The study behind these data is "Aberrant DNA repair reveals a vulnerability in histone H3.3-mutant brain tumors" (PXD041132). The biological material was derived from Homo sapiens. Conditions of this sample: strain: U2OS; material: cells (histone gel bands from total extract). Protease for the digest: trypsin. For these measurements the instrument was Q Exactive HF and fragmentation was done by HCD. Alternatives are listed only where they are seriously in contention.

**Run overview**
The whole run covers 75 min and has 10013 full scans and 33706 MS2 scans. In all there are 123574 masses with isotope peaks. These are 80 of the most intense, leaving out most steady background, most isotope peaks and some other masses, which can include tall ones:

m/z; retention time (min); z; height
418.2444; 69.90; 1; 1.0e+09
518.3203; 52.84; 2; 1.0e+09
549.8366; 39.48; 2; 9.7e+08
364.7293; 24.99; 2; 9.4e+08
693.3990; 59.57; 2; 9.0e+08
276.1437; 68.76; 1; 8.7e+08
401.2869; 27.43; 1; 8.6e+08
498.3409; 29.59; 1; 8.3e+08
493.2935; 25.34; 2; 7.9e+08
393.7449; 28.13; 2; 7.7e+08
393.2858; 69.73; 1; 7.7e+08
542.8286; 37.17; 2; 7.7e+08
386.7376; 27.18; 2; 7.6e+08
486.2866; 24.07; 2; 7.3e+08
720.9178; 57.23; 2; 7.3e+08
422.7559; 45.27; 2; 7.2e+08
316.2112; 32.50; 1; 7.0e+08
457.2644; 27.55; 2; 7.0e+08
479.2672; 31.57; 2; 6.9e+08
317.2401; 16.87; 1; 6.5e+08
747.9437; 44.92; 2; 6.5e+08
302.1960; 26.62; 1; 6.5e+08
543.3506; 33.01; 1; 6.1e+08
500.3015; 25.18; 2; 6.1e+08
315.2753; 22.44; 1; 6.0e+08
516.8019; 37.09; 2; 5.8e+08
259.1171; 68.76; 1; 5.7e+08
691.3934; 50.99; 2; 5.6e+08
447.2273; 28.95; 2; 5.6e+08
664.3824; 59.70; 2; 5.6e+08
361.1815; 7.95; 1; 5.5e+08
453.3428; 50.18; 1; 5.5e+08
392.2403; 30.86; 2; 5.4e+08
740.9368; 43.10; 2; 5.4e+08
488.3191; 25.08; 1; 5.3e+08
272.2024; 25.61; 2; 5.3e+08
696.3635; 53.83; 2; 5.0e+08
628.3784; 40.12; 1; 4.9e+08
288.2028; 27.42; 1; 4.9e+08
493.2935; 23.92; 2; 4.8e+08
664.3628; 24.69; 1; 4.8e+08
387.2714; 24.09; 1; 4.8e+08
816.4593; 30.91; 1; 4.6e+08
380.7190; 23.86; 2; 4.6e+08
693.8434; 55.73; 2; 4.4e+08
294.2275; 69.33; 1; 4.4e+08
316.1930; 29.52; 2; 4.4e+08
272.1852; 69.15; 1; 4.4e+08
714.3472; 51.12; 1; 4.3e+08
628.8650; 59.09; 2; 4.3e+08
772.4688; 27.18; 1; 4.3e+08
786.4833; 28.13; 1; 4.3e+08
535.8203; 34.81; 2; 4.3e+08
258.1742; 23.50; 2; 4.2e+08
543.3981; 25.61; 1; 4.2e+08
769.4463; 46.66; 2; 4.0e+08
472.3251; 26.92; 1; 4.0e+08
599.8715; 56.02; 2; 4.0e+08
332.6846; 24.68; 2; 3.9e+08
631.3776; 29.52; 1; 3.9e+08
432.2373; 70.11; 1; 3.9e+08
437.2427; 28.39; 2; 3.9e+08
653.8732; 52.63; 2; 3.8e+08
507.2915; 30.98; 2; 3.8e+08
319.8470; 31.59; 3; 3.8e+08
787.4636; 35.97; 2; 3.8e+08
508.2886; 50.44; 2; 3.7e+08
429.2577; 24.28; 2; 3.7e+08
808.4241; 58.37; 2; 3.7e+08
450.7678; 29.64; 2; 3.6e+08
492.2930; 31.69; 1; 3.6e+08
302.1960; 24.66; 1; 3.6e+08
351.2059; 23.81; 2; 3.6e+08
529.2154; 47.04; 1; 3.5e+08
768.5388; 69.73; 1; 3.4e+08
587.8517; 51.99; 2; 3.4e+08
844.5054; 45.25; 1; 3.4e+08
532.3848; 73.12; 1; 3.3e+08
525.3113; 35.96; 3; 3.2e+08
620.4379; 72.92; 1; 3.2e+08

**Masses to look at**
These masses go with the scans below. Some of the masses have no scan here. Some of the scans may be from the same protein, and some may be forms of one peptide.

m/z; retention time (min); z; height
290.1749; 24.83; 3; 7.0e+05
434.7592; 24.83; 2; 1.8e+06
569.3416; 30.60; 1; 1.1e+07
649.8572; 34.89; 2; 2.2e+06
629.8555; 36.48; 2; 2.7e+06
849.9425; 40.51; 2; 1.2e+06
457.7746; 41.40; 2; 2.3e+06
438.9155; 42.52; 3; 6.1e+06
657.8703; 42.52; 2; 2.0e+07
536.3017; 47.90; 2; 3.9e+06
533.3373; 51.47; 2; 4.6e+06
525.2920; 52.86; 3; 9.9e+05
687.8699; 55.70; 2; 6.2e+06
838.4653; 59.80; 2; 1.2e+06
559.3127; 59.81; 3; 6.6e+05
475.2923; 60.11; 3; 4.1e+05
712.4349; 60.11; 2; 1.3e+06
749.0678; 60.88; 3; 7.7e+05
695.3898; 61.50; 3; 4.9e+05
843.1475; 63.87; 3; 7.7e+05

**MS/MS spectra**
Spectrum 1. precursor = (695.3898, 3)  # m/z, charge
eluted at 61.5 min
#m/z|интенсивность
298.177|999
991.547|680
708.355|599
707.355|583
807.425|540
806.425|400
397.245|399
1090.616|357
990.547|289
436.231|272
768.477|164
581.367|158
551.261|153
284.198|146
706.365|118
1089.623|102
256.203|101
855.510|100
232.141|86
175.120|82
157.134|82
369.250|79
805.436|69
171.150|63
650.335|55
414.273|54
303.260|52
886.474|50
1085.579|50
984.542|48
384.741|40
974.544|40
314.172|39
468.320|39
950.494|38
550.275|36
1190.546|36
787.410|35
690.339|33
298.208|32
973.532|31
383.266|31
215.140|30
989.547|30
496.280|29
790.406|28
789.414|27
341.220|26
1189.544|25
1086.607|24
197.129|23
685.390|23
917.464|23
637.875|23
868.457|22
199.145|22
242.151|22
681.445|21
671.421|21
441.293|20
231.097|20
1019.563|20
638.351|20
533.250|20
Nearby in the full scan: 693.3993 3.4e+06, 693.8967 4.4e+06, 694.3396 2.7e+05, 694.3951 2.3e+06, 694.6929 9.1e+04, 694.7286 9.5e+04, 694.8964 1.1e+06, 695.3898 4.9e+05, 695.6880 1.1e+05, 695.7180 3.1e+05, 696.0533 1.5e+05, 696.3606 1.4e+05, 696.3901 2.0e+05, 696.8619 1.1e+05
Peaks accounted for:
ion	m/z
y(1)	175.120
y(6)	671.421
y(7)	768.477
y(7)++	384.741
y(8)	855.510
y(9)	984.542
b(3)	369.250
b(7)	787.410
b(8)	886.474
b(6)-H2O	638.351
b(8)-H2O	868.457
b(12)-NH3++	650.335
a(2)	157.134
Top hit: ALK(+56.03)EASMVITESPAALQLR
ID confidence: 35%
Source protein: Stomatin (STOM, P27105), if the peptide is right

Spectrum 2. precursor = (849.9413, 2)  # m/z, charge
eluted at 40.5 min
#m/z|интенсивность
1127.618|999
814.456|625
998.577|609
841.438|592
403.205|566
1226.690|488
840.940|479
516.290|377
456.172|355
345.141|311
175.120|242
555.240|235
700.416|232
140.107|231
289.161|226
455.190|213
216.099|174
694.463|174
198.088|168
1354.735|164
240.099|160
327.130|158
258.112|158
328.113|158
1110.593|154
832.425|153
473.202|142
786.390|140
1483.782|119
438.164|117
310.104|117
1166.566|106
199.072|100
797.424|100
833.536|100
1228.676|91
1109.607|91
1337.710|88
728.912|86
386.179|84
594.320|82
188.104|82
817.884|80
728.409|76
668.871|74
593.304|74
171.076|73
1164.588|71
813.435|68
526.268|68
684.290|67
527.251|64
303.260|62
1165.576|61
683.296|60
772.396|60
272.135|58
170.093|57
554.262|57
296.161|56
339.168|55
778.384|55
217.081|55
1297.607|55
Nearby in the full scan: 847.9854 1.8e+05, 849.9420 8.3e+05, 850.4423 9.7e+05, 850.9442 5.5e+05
Peaks accounted for:
ion	m/z
y(1)	175.120
y(2)	289.161
y(3)	403.205
y(4)	516.290
y(5)	700.416
y(6)	814.456
y(7)	998.577
y(8)	1127.618
y(9)	1226.690
y(11)	1483.782
b(2)	216.099
b(3)	345.141
b(4)	473.202
y(2)-NH3	272.135
y(3)-NH3	386.179
y(6)-NH3	797.424
y(8)-H2O	1109.607
y(8)-NH3	1110.593
y(10)-NH3	1337.710
y(10)-H2O++	668.871
b(2)-H2O	198.088
b(2)-NH3	199.072
b(3)-H2O	327.130
b(3)-NH3	328.113
b(4)-H2O	455.190
b(4)-NH3	456.172
b(5)-H2O	554.262
b(5)-NH3	555.240
b(6)-H2O	683.296
b(6)-NH3	684.290
b(9)-NH3	1166.566
a(2)	188.104
precursor-H2O++	840.940
precursor-NH3++	841.438
internal-SE	217.081
Top hit: QSEQVEK(+56.03)NK(+56.03)INNR
ID confidence: 90%
Source protein: Clathrin light chain B (CLTB, P09497)

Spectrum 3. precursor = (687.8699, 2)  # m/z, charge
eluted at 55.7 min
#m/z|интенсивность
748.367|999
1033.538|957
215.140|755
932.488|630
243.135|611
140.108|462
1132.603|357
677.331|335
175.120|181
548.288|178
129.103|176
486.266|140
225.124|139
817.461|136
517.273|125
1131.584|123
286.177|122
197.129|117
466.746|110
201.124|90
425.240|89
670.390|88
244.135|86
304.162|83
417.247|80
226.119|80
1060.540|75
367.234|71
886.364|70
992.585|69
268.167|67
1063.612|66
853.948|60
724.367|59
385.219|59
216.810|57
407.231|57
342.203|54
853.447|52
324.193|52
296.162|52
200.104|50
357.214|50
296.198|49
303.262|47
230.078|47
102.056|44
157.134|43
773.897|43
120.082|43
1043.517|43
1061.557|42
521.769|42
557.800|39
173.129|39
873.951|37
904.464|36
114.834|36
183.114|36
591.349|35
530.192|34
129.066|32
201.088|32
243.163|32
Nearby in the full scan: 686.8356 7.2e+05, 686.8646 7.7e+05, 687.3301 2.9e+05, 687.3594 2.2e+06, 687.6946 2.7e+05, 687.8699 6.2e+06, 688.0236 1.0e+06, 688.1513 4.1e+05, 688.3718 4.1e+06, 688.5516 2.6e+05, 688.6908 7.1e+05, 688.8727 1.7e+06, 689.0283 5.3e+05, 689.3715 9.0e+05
Peaks accounted for:
ion	m/z
y(1)	175.120
y(2)	304.162
y(3)	417.247
y(4)	548.288
y(5)	677.331
y(6)	748.367
y(7)	932.488
y(7)++	466.746
y(8)	1033.538
y(8)++	517.273
y(9)	1132.603
b(2)	243.135
b(3)	342.203
y(9)-H2O++	557.800
b(2)-H2O	225.124
b(3)-H2O	324.193
b(4)-H2O	425.240
a(1)	102.056
a(2)	215.140
internal-VT-CO	173.129
internal-VT-H2O	183.114
internal-AE	201.088
internal-VT	201.124
internal-TK(+56.03)-H2O	268.167
internal-TK(+56.03)	286.177
internal-TK(+56.03)A	357.214
Top hit: ELVTK(+56.03)AEMLER
ID confidence: 90%
Source protein: Melanoma-associated antigen 4 (MAGEA4, P43358)

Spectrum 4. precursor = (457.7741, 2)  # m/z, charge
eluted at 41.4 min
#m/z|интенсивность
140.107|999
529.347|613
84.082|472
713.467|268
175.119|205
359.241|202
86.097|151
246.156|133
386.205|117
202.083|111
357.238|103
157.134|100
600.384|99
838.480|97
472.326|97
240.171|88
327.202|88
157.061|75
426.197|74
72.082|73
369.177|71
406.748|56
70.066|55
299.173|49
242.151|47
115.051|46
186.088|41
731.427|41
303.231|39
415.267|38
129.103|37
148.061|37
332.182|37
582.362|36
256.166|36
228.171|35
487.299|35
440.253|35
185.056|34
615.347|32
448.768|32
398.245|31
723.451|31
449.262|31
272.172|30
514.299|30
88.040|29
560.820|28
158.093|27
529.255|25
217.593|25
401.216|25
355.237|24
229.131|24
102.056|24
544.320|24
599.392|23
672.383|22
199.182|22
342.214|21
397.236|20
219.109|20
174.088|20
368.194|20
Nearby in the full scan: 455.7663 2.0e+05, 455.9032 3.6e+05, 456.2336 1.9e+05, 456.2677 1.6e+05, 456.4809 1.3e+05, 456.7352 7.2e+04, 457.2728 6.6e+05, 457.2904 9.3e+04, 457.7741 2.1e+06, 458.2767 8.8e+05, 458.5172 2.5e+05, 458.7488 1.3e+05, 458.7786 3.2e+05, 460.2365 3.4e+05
Peaks accounted for:
ion	m/z
y(1)	175.119
y(2)	246.156
y(3)	359.241
y(4)	472.326
y(5)	529.347
y(6)	713.467
y(6)++	357.238
b(2)	202.083
b(3)	386.205
y(1)-NH3	158.093
y(2)-NH3	229.131
y(3)-NH3	342.214
b(2)-NH3	185.056
b(3)-H2O	368.194
b(3)-NH3	369.177
b(4)-NH3	426.197
a(2)	174.088
precursor-H2O++	448.768
precursor-NH3++	449.262
internal-K(+56.03)G	242.151
internal-NK(+56.03)	299.173
internal-K(+56.03)GL	355.237
L/I immonium	86.097
Top hit: SNK(+56.03)GLLAR
ID confidence: 90%
Source protein: Activator of basal transcription 1 (ABT1, Q9ULW3)

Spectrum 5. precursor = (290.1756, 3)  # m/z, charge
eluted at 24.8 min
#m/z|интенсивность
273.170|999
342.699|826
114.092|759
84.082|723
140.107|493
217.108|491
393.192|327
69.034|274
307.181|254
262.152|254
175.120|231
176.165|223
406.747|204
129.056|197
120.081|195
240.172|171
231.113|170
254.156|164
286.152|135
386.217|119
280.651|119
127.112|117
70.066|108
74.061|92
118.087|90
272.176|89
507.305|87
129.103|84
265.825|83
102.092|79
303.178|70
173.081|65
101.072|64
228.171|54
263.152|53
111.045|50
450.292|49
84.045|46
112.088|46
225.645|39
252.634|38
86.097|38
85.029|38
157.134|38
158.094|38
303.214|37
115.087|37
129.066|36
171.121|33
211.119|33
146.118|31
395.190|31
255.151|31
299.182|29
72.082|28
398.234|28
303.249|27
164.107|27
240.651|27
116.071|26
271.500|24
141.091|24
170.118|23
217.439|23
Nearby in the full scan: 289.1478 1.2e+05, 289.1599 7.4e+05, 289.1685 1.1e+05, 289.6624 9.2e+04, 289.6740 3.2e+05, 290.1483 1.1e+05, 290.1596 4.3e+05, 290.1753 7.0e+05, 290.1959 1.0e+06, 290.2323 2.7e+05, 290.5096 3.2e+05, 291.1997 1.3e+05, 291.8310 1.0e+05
Peaks accounted for:
ion	m/z
y(1)	175.120
y(4)	386.217
y(6)++	307.181
y(7)++	342.699
b(3)++	164.107
y(1)-NH3	158.094
y(5)-NH3++	263.152
a(1)	157.134
a(2)	228.171
P immonium	70.066
R-NH3 immonium	112.088
Top hit: K(+56.03)AARPGGR
ID confidence: 90%
Source protein: Activator of basal transcription 1 (ABT1, Q9ULW3)

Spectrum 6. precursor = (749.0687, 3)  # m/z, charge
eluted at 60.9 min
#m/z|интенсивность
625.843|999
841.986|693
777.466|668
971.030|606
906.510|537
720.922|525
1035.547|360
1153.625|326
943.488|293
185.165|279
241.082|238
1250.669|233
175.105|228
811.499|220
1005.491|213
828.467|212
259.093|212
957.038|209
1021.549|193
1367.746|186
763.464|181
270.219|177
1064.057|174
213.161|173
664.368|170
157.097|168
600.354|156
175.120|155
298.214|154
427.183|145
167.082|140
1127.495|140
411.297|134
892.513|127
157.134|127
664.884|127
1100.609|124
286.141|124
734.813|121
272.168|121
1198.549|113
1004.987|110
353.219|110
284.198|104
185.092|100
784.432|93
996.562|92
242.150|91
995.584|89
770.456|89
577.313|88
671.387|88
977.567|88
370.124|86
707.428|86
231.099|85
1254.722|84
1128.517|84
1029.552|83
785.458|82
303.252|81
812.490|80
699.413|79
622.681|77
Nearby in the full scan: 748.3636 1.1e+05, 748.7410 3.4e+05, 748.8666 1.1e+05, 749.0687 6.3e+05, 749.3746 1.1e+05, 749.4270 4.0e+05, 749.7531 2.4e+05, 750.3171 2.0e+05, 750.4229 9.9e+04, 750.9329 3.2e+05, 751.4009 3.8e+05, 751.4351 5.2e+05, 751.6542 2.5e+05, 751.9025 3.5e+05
Peaks accounted for:
ion	m/z
y(2)	175.105
b(12)++	664.368
b(13)++	720.922
b(14)++	777.466
b(15)++	841.986
b(16)++	906.510
b(17)++	971.030
b(18)++	1035.547
b(19)++	1064.057
y(2)-H2O	157.097
y(3)-H2O	286.141
internal-ALL	298.214
Top hit: VRIAYPSLREAALLEEEEGV picked at isotope +1
ID confidence: 90%
Source protein: Melanoma-associated antigen 4 (MAGEA4, P43358)

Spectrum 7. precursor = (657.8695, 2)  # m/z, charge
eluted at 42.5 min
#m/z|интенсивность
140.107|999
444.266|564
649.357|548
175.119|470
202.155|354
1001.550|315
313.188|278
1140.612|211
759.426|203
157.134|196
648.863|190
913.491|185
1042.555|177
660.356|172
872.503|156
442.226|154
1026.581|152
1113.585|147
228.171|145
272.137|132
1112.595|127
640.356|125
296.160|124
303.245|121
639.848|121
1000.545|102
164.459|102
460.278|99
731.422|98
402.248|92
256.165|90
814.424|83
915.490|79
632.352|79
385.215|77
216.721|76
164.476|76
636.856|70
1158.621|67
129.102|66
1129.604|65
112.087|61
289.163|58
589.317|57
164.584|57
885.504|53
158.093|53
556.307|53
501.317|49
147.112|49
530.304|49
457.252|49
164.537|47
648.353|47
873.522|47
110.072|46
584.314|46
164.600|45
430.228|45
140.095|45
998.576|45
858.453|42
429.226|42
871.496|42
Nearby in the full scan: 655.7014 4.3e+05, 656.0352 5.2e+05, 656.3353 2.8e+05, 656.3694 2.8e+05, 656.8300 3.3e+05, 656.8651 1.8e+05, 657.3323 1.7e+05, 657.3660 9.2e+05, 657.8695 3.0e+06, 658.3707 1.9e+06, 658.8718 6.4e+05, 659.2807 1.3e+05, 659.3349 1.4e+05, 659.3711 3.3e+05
Peaks accounted for:
ion	m/z
y(1)	175.119
y(2)	289.163
y(3)	402.248
y(4)	501.317
y(5)	632.352
y(6)	731.422
y(7)++	444.266
b(2)	256.165
b(3)	313.188
b(5)	584.314
b(7)	814.424
b(8)	913.491
b(8)++	457.252
b(9)	1026.581
b(10)	1140.612
y(1)-NH3	158.093
y(2)-NH3	272.137
y(3)-NH3	385.215
y(9)-NH3	1042.555
y(10)-H2O	1112.595
y(10)-NH3	1113.585
b(3)-NH3	296.160
a(1)	157.134
a(2)	228.171
a(8)	885.504
precursor-H2O++	648.863
precursor-NH3++	649.357
R-NH3 immonium	112.087
Top hit: K(+56.03)AGDRVMVLNR
ID confidence: 90%
Source protein: Synaptic vesicle membrane protein VAT-1 homolog (VAT1, Q99536)

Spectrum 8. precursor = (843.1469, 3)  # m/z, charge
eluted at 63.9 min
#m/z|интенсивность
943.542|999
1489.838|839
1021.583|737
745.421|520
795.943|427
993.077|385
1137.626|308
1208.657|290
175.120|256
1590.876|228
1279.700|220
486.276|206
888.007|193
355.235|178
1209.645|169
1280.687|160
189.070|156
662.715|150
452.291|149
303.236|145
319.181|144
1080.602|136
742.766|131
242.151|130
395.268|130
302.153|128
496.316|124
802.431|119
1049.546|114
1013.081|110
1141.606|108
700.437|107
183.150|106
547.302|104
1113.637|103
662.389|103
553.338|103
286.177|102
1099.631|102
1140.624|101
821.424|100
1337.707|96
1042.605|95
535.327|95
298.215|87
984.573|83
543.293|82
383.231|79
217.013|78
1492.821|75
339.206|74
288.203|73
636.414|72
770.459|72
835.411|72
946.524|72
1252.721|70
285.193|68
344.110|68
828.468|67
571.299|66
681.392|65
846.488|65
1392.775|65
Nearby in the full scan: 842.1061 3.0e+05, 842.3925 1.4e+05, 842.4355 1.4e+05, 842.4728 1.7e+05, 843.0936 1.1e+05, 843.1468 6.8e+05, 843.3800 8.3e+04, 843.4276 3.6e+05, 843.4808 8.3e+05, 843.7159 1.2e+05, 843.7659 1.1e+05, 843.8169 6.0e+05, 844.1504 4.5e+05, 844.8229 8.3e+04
Peaks accounted for:
ion	m/z
y(1)	175.120
y(2)	288.203
y(7)	846.488
y(8)	943.542
y(9)	1080.602
y(10)	1137.626
y(11)	1208.657
y(12)	1279.700
y(13)	1392.775
y(14)	1489.838
y(14)++	745.421
y(15)	1590.876
y(15)++	795.943
y(16)++	888.007
y(18)++	993.077
y(19)++	1021.583
y(20)++	1113.637
y(20)+++	742.766
b(2)	189.070
b(3)	302.153
b(4)	486.276
b(5)	543.293
y(7)-H2O	828.468
y(18)-NH3++	984.573
y(19)-NH3++	1013.081
internal-K(+56.03)G	242.151
internal-K(+56.03)T	286.177
internal-LK(+56.03)	298.215
internal-K(+56.03)GP	339.206
internal-GLK(+56.03)	355.235
internal-K(+56.03)TP	383.231
internal-PLK(+56.03)	395.268
internal-LK(+56.03)GP	452.291
internal-PLK(+56.03)T	496.316
internal-PIAAGH	547.302
Top hit: MGLK(+56.03)GPLK(+56.03)TPIAAGHPSMNLLLR
ID confidence: 90%
Source protein: Isocitrate dehydrogenase [NAD] subunit alpha, mitochondrial (IDH3A, P50213)

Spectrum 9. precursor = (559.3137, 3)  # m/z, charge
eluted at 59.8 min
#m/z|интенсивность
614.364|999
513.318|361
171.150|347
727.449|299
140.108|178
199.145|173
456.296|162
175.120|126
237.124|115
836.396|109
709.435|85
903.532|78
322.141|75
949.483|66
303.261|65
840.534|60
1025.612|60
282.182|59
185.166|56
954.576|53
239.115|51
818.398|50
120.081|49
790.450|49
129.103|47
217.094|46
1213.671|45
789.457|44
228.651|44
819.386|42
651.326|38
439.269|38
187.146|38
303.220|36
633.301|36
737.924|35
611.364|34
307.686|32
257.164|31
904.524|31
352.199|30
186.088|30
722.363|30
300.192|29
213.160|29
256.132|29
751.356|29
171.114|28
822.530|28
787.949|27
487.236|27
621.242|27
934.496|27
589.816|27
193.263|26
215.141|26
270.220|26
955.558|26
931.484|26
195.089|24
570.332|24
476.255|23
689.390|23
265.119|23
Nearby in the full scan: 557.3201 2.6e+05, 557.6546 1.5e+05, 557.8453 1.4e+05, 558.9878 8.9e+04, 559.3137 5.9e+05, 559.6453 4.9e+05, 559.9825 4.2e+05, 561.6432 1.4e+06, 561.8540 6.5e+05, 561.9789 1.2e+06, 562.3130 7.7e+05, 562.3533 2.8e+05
Peaks accounted for:
ion	m/z
y(1)	175.120
y(3)	456.296
y(3)++	228.651
y(4)	513.318
y(4)++	257.164
y(5)	614.364
y(5)++	307.686
y(6)	727.449
y(7)	840.534
y(8)	954.576
y(9)	1025.612
y(11)	1213.671
b(2)	199.145
b(3)	300.192
b(6)	651.326
b(7)	722.363
b(8)	836.396
b(9)	949.483
y(3)-NH3	439.269
y(6)-H2O	709.435
y(7)-H2O	822.530
b(3)-H2O	282.182
b(6)-H2O	633.301
b(8)-H2O	818.398
b(8)-NH3	819.386
b(9)-H2O	931.484
a(2)	171.150
internal-AN	186.088
internal-LT-CO	187.146
internal-LT	215.141
internal-TY-CO	237.124
internal-TGP	256.132
internal-TY	265.119
internal-TYG	322.141
Top hit: VVTYGMANLLTGPK(+56.03)R
ID confidence: 90%
Source protein: Synaptic vesicle membrane protein VAT-1 homolog (VAT1, Q99536)

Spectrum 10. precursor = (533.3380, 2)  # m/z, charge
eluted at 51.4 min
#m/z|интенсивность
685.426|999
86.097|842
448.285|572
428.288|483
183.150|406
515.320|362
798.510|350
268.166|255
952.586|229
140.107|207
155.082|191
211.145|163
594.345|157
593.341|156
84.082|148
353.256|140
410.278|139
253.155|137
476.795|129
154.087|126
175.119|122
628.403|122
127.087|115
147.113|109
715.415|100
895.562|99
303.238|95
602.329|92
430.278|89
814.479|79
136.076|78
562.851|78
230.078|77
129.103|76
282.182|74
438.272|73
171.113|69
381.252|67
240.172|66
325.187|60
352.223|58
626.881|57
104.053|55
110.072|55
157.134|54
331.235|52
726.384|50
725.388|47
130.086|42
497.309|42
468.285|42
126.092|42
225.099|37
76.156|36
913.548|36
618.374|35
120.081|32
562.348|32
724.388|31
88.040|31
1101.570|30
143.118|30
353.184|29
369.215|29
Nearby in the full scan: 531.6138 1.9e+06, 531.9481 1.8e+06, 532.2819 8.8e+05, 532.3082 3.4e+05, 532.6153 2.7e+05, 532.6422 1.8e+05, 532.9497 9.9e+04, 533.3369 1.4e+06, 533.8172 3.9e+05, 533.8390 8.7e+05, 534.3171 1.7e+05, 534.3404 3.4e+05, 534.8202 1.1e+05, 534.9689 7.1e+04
Peaks accounted for:
ion	m/z
y(1)	147.113
y(2)	331.235
y(3)	428.288
y(4)	515.320
y(5)	628.403
y(6)	685.426
y(7)	798.510
y(8)	895.562
y(8)++	448.285
y(9)	952.586
y(9)++	476.795
b(2)	171.113
b(3)	268.166
b(4)	381.252
b(5)	438.272
y(1)-H2O	129.103
y(1)-NH3	130.086
y(3)-H2O	410.278
y(4)-H2O	497.309
y(9)-NH3++	468.285
a(2)	143.118
a(3)	240.172
a(4)	353.256
internal-GP-CO	127.087
internal-GP	155.082
internal-PL-CO	183.150
internal-PL	211.145
internal-PK(+56.03)	282.182
internal-GPLG	325.187
internal-SPK(+56.03)	369.215
K-NH3 immonium	84.082
L/I immonium	86.097
Top hit: IGPLGLSPK(+56.03)K
ID confidence: 90%
Source protein: Large ribosomal subunit protein uL11 (RPL12, P30050)

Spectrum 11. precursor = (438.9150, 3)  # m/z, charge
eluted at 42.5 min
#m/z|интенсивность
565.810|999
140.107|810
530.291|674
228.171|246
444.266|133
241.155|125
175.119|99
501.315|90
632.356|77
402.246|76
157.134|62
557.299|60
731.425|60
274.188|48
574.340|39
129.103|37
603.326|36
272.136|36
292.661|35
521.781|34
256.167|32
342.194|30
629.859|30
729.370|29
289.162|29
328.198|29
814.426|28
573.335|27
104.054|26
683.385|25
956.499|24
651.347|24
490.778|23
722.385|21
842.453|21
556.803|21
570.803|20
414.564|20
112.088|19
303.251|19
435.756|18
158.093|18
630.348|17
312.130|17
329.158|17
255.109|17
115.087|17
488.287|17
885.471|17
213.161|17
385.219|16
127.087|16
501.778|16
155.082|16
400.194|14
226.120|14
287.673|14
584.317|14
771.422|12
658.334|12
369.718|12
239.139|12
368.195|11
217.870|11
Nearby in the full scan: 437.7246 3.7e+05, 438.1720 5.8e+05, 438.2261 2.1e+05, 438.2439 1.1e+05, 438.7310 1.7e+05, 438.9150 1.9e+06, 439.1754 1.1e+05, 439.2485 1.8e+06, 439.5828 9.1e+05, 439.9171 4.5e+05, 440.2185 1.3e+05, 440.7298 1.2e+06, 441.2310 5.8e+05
Same neutral mass as scan 7, in a different charge state and at about the same time. Recurring here: that scan's b(7), y(1), y(2), y(3), y(4), y(5), y(6) and y(7)++.
Peaks accounted for:
ion	m/z
y(1)	175.119
y(2)	289.162
y(3)	402.246
y(4)	501.315
y(5)	632.356
y(6)	731.425
y(7)++	444.266
y(8)++	501.778
y(9)++	530.291
y(10)++	565.810
b(2)	256.167
b(5)	584.317
b(5)++	292.661
b(6)	683.385
b(6)++	342.194
b(7)	814.426
y(1)-NH3	158.093
y(2)-NH3	272.136
y(3)-NH3	385.219
y(7)-NH3++	435.756
y(9)-NH3++	521.781
y(10)-H2O++	556.803
y(10)-NH3++	557.299
b(2)-NH3	239.139
a(1)	157.134
a(2)	228.171
internal-VL	213.161
internal-GDR	329.158
internal-AGDR	400.194
M immonium	104.054
R-NH3 immonium	112.088
Top hit: K(+56.03)AGDRVMVLNR
ID confidence: 80%
Lower-ranked matches: (+56.03)-KAGDRVMVLNR (10%)
The peaks do not settle the modification site.
Source protein: Synaptic vesicle membrane protein VAT-1 homolog (VAT1, Q99536)

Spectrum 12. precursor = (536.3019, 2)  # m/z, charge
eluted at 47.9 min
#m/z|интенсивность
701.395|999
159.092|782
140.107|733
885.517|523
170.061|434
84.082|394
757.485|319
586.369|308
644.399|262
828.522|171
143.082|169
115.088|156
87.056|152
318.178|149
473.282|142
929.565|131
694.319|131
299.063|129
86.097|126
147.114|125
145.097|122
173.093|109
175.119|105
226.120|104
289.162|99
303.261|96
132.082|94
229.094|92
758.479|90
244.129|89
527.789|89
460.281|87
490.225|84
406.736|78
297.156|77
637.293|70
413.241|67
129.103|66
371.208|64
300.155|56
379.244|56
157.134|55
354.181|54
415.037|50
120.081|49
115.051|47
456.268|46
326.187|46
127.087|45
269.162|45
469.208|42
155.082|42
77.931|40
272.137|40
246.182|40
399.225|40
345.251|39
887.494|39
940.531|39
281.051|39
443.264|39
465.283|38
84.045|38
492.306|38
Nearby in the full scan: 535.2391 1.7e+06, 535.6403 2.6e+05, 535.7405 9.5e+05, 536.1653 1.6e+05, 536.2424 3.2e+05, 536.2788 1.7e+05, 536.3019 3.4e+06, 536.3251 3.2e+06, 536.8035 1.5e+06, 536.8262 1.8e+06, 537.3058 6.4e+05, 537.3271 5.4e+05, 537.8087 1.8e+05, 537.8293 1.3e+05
Peaks accounted for:
ion	m/z
y(1)	175.119
y(2)	289.162
y(3)	473.282
y(4)	586.369
y(5)	701.395
y(6)	885.517
y(6)++	443.264
b(2)	371.208
y(2)-NH3	272.137
b(2)-NH3	354.181
b(3)-NH3	469.208
precursor-NH3++	527.789
internal-K(+56.03)DL	413.241
L/I immonium	86.097
N immonium	87.056
W immonium	159.092
Top hit: WK(+56.03)DLK(+56.03)NR
ID confidence: 90%
Source protein: 26S proteasome non-ATPase regulatory subunit 12 (PSMD12, O00232)

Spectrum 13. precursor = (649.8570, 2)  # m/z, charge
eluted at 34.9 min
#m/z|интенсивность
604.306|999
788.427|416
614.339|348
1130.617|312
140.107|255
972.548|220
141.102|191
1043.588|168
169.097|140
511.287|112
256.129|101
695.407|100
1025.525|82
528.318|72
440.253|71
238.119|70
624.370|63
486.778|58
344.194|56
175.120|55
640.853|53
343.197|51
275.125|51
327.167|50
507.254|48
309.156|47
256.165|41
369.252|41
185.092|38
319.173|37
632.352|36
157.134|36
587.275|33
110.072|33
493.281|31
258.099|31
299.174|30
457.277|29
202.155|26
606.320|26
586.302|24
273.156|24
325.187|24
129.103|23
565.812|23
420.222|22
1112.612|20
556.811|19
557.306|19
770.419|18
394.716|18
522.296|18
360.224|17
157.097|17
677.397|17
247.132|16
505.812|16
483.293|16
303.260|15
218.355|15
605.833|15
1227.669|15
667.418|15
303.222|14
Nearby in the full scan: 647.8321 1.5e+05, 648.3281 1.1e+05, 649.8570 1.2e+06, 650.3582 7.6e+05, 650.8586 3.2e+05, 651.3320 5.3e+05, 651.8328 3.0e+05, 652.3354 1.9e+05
Peaks accounted for:
ion	m/z
y(1)	175.120
y(3)	319.173
y(4)	420.222
y(5)	507.254
y(6)	604.306
y(7)	788.427
y(7)++	394.716
y(8)	972.548
y(8)++	486.778
y(9)	1043.588
y(9)++	522.296
y(10)	1130.617
y(10)++	565.812
y(11)	1227.669
y(11)++	614.339
b(2)	169.097
b(3)	256.129
b(4)	327.167
b(5)	511.287
b(6)	695.407
b(8)++	440.253
y(6)-NH3	587.275
y(7)-H2O	770.419
y(10)-H2O	1112.612
y(10)-H2O++	556.811
b(3)-H2O	238.119
b(4)-H2O	309.156
b(5)-H2O	493.281
b(6)-H2O	677.397
a(2)	141.102
a(4)	299.174
a(5)	483.293
a(6)	667.418
precursor-H2O++	640.853
internal-PS-CO	157.097
internal-PS	185.092
internal-AK(+56.03)	256.165
internal-SAK(+56.03)-H2O	325.187
internal-SAK(+56.03)	343.197
internal-K(+56.03)K(+56.03)	369.252
internal-PSAK(+56.03)K(+56.03)	624.370
Top hit: APSAK(+56.03)K(+56.03)PSTGSR
ID confidence: 90%
Source protein: Condensin complex subunit 1 (NCAPD2, Q15021)

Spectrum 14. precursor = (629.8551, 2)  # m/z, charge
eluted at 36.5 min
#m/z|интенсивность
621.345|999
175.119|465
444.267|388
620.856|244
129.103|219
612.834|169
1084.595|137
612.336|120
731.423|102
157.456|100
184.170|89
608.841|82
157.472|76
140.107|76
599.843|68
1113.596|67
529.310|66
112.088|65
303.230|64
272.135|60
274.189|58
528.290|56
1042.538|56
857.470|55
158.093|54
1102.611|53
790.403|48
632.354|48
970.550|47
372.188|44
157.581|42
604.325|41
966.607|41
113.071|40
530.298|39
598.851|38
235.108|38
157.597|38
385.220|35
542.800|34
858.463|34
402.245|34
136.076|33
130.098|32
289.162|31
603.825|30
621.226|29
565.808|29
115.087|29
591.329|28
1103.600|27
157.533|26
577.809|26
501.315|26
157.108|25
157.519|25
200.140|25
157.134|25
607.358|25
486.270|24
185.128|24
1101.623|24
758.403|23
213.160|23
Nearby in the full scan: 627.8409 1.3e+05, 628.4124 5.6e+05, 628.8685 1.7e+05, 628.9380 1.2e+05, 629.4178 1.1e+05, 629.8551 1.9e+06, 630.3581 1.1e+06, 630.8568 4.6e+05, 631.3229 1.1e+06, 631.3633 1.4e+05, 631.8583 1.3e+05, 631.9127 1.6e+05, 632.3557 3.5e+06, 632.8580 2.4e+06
Compared with scan 7, this peptide measures about 56.03 Da lighter. The peaks in common include that scan's y(1), y(2), y(3), y(4), y(5), y(6) and y(7)++. Moved by the same mass: that scan's b(2) to 200.140, b(5) to 528.290, b(7) to 758.403, b(8) to 857.470, b(9) to 970.550.
Peaks accounted for:
ion	m/z
y(1)	175.119
y(2)	289.162
y(3)	402.245
y(4)	501.315
y(5)	632.354
y(6)	731.423
y(7)++	444.267
y(10)++	565.808
b(2)	200.140
b(4)	372.188
b(5)	528.290
b(7)	758.403
b(8)	857.470
b(9)	970.550
b(10)	1084.595
b(10)++	542.800
y(1)-H2O	157.108
y(1)-NH3	158.093
y(2)-NH3	272.135
y(3)-NH3	385.220
y(9)-NH3	1042.538
y(10)-NH3	1113.596
precursor-H2O++	620.856
precursor-NH3++	621.345
internal-VL	213.160
R-NH3 immonium	112.088
Top hit: KAGDRVMVLNR
ID confidence: 99%
Source protein: Synaptic vesicle membrane protein VAT-1 homolog (VAT1, Q99536)

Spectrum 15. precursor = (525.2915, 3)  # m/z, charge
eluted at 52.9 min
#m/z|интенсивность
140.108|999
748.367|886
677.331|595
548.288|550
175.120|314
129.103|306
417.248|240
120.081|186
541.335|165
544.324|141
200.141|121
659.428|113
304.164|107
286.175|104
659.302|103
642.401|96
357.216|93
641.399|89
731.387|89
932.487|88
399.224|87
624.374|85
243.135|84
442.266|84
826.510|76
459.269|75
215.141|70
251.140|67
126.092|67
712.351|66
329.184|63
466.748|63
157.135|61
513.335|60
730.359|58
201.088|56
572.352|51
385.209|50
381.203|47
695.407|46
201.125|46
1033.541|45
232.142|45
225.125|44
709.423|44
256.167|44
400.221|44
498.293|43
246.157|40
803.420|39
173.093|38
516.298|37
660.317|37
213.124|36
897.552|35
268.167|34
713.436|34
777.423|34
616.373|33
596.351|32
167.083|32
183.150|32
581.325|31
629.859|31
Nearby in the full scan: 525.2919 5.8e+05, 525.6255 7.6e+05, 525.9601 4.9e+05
Compared with scan 3, this peptide measures about 199.13 Da heavier. Recurring here: scan 3's y(2), y(3), y(4), y(5), y(6), y(7), y(7)++ and y(8). Moved by the same mass: scan 3's b(2) to 442.266 (b(4) here), b(3) to 541.335 (b(5) here).
Peaks accounted for:
ion	m/z
y(1)	175.120
y(2)	304.164
y(3)	417.248
y(4)	548.288
y(5)	677.331
y(6)	748.367
y(7)	932.487
y(7)++	466.748
y(8)	1033.541
b(2)	200.141
b(3)	329.184
b(4)	442.266
b(5)	541.335
b(7)	826.510
b(8)	897.552
y(3)-NH3	400.221
y(6)-H2O	730.359
b(4)-NH3++	213.124
b(6)-H2O	624.374
internal-AE-CO	173.093
internal-AE	201.088
internal-VT	201.125
internal-EL-CO	215.141
internal-EL-H2O	225.125
internal-EL	243.135
internal-K(+56.03)A	256.167
internal-TK(+56.03)-H2O	268.167
internal-TK(+56.03)	286.175
internal-TK(+56.03)A	357.216
internal-K(+56.03)AE	385.209
Top hit: AKELVTK(+56.03)AEMLER
ID confidence: 90%
Source protein: Melanoma-associated antigen 4 (MAGEA4, P43358)

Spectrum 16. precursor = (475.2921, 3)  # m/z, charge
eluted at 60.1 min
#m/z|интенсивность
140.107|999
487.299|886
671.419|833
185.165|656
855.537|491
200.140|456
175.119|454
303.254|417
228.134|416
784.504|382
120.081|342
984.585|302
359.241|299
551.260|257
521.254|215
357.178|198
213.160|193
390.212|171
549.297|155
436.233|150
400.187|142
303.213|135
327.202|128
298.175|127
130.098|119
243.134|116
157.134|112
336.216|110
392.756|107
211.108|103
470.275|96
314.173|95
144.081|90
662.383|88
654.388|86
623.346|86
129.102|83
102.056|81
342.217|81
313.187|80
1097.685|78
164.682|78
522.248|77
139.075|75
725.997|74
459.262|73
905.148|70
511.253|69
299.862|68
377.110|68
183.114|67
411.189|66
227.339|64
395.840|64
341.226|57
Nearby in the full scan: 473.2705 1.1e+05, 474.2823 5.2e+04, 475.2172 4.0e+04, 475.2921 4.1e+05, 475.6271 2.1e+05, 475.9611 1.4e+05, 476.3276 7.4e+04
Peaks accounted for:
ion	m/z
y(1)	175.119
y(2)	359.241
y(3)	487.299
y(4)	671.419
y(4)++	336.216
y(5)	784.504
y(5)++	392.756
y(6)	855.537
y(7)	984.585
b(2)	213.160
b(3)	327.202
y(2)-NH3	342.217
y(3)-NH3	470.275
y(4)-NH3	654.388
b(6)-NH3	623.346
a(2)	185.165
internal-LN-CO	200.140
internal-LN	228.134
internal-LE	243.134
internal-K(+56.03)Q	313.187
internal-LEA	314.173
internal-NLE	357.178
E immonium	102.056
Top hit: VLNLEALK(+56.03)QK(+56.03)R
ID confidence: 90%
Source protein: DENN domain-containing protein 10 (DENND10, Q8TCE6) (or a close relative)

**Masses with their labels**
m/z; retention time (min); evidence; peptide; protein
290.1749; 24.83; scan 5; K(+56.03)AARPGGR; ABT1
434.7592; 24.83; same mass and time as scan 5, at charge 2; K(+56.03)AARPGGR; ABT1
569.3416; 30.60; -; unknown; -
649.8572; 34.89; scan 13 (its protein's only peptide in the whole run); APSAK(+56.03)K(+56.03)PSTGSR; NCAPD2 (rests on one peptide)
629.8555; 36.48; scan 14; KAGDRVMVLNR; VAT1
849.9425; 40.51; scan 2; QSEQVEK(+56.03)NK(+56.03)INNR; CLTB
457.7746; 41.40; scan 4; SNK(+56.03)GLLAR; ABT1
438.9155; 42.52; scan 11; K(+56.03)AGDRVMVLNR (site uncertain); VAT1
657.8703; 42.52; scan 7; K(+56.03)AGDRVMVLNR; VAT1
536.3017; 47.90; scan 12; WK(+56.03)DLK(+56.03)NR; PSMD12
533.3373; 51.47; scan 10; IGPLGLSPK(+56.03)K; RPL12
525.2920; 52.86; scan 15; AKELVTK(+56.03)AEMLER; MAGEA4
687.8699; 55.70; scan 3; ELVTK(+56.03)AEMLER; MAGEA4
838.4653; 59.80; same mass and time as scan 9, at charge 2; VVTYGMANLLTGPK(+56.03)R; VAT1
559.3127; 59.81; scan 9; VVTYGMANLLTGPK(+56.03)R; VAT1
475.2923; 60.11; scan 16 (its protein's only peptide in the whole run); VLNLEALK(+56.03)QK(+56.03)R; DENND10 (or a close relative) (rests on one peptide)
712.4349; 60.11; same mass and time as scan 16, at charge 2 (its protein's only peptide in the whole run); VLNLEALK(+56.03)QK(+56.03)R; DENND10 (or a close relative) (rests on one peptide)
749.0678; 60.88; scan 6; VRIAYPSLREAALLEEEEGV picked at isotope +1; MAGEA4
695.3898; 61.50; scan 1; ALK(+56.03)EASMVITESPAALQLR (only a guess); STOM, if the peptide is right
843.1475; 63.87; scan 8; MGLK(+56.03)GPLK(+56.03)TPIAAGHPSMNLLLR; IDH3A

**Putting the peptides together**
- Scans 3, 6 and 15: 3 peptides of Melanoma-associated antigen 4 (MAGEA4, P43358). These scans cover residues 127-139 and 298-317 of its 317 residues.
- Scans 4 and 5: 2 peptides of Activator of basal transcription 1 (ABT1, Q9ULW3). These scans cover residues 224-231 and 245-252 of its 272 residues.
- Scans 7, 9, 11 and 14: 2 peptides of Synaptic vesicle membrane protein VAT-1 homolog (VAT1, Q99536). These scans cover residues 129-139 and 282-296 of its 393 residues.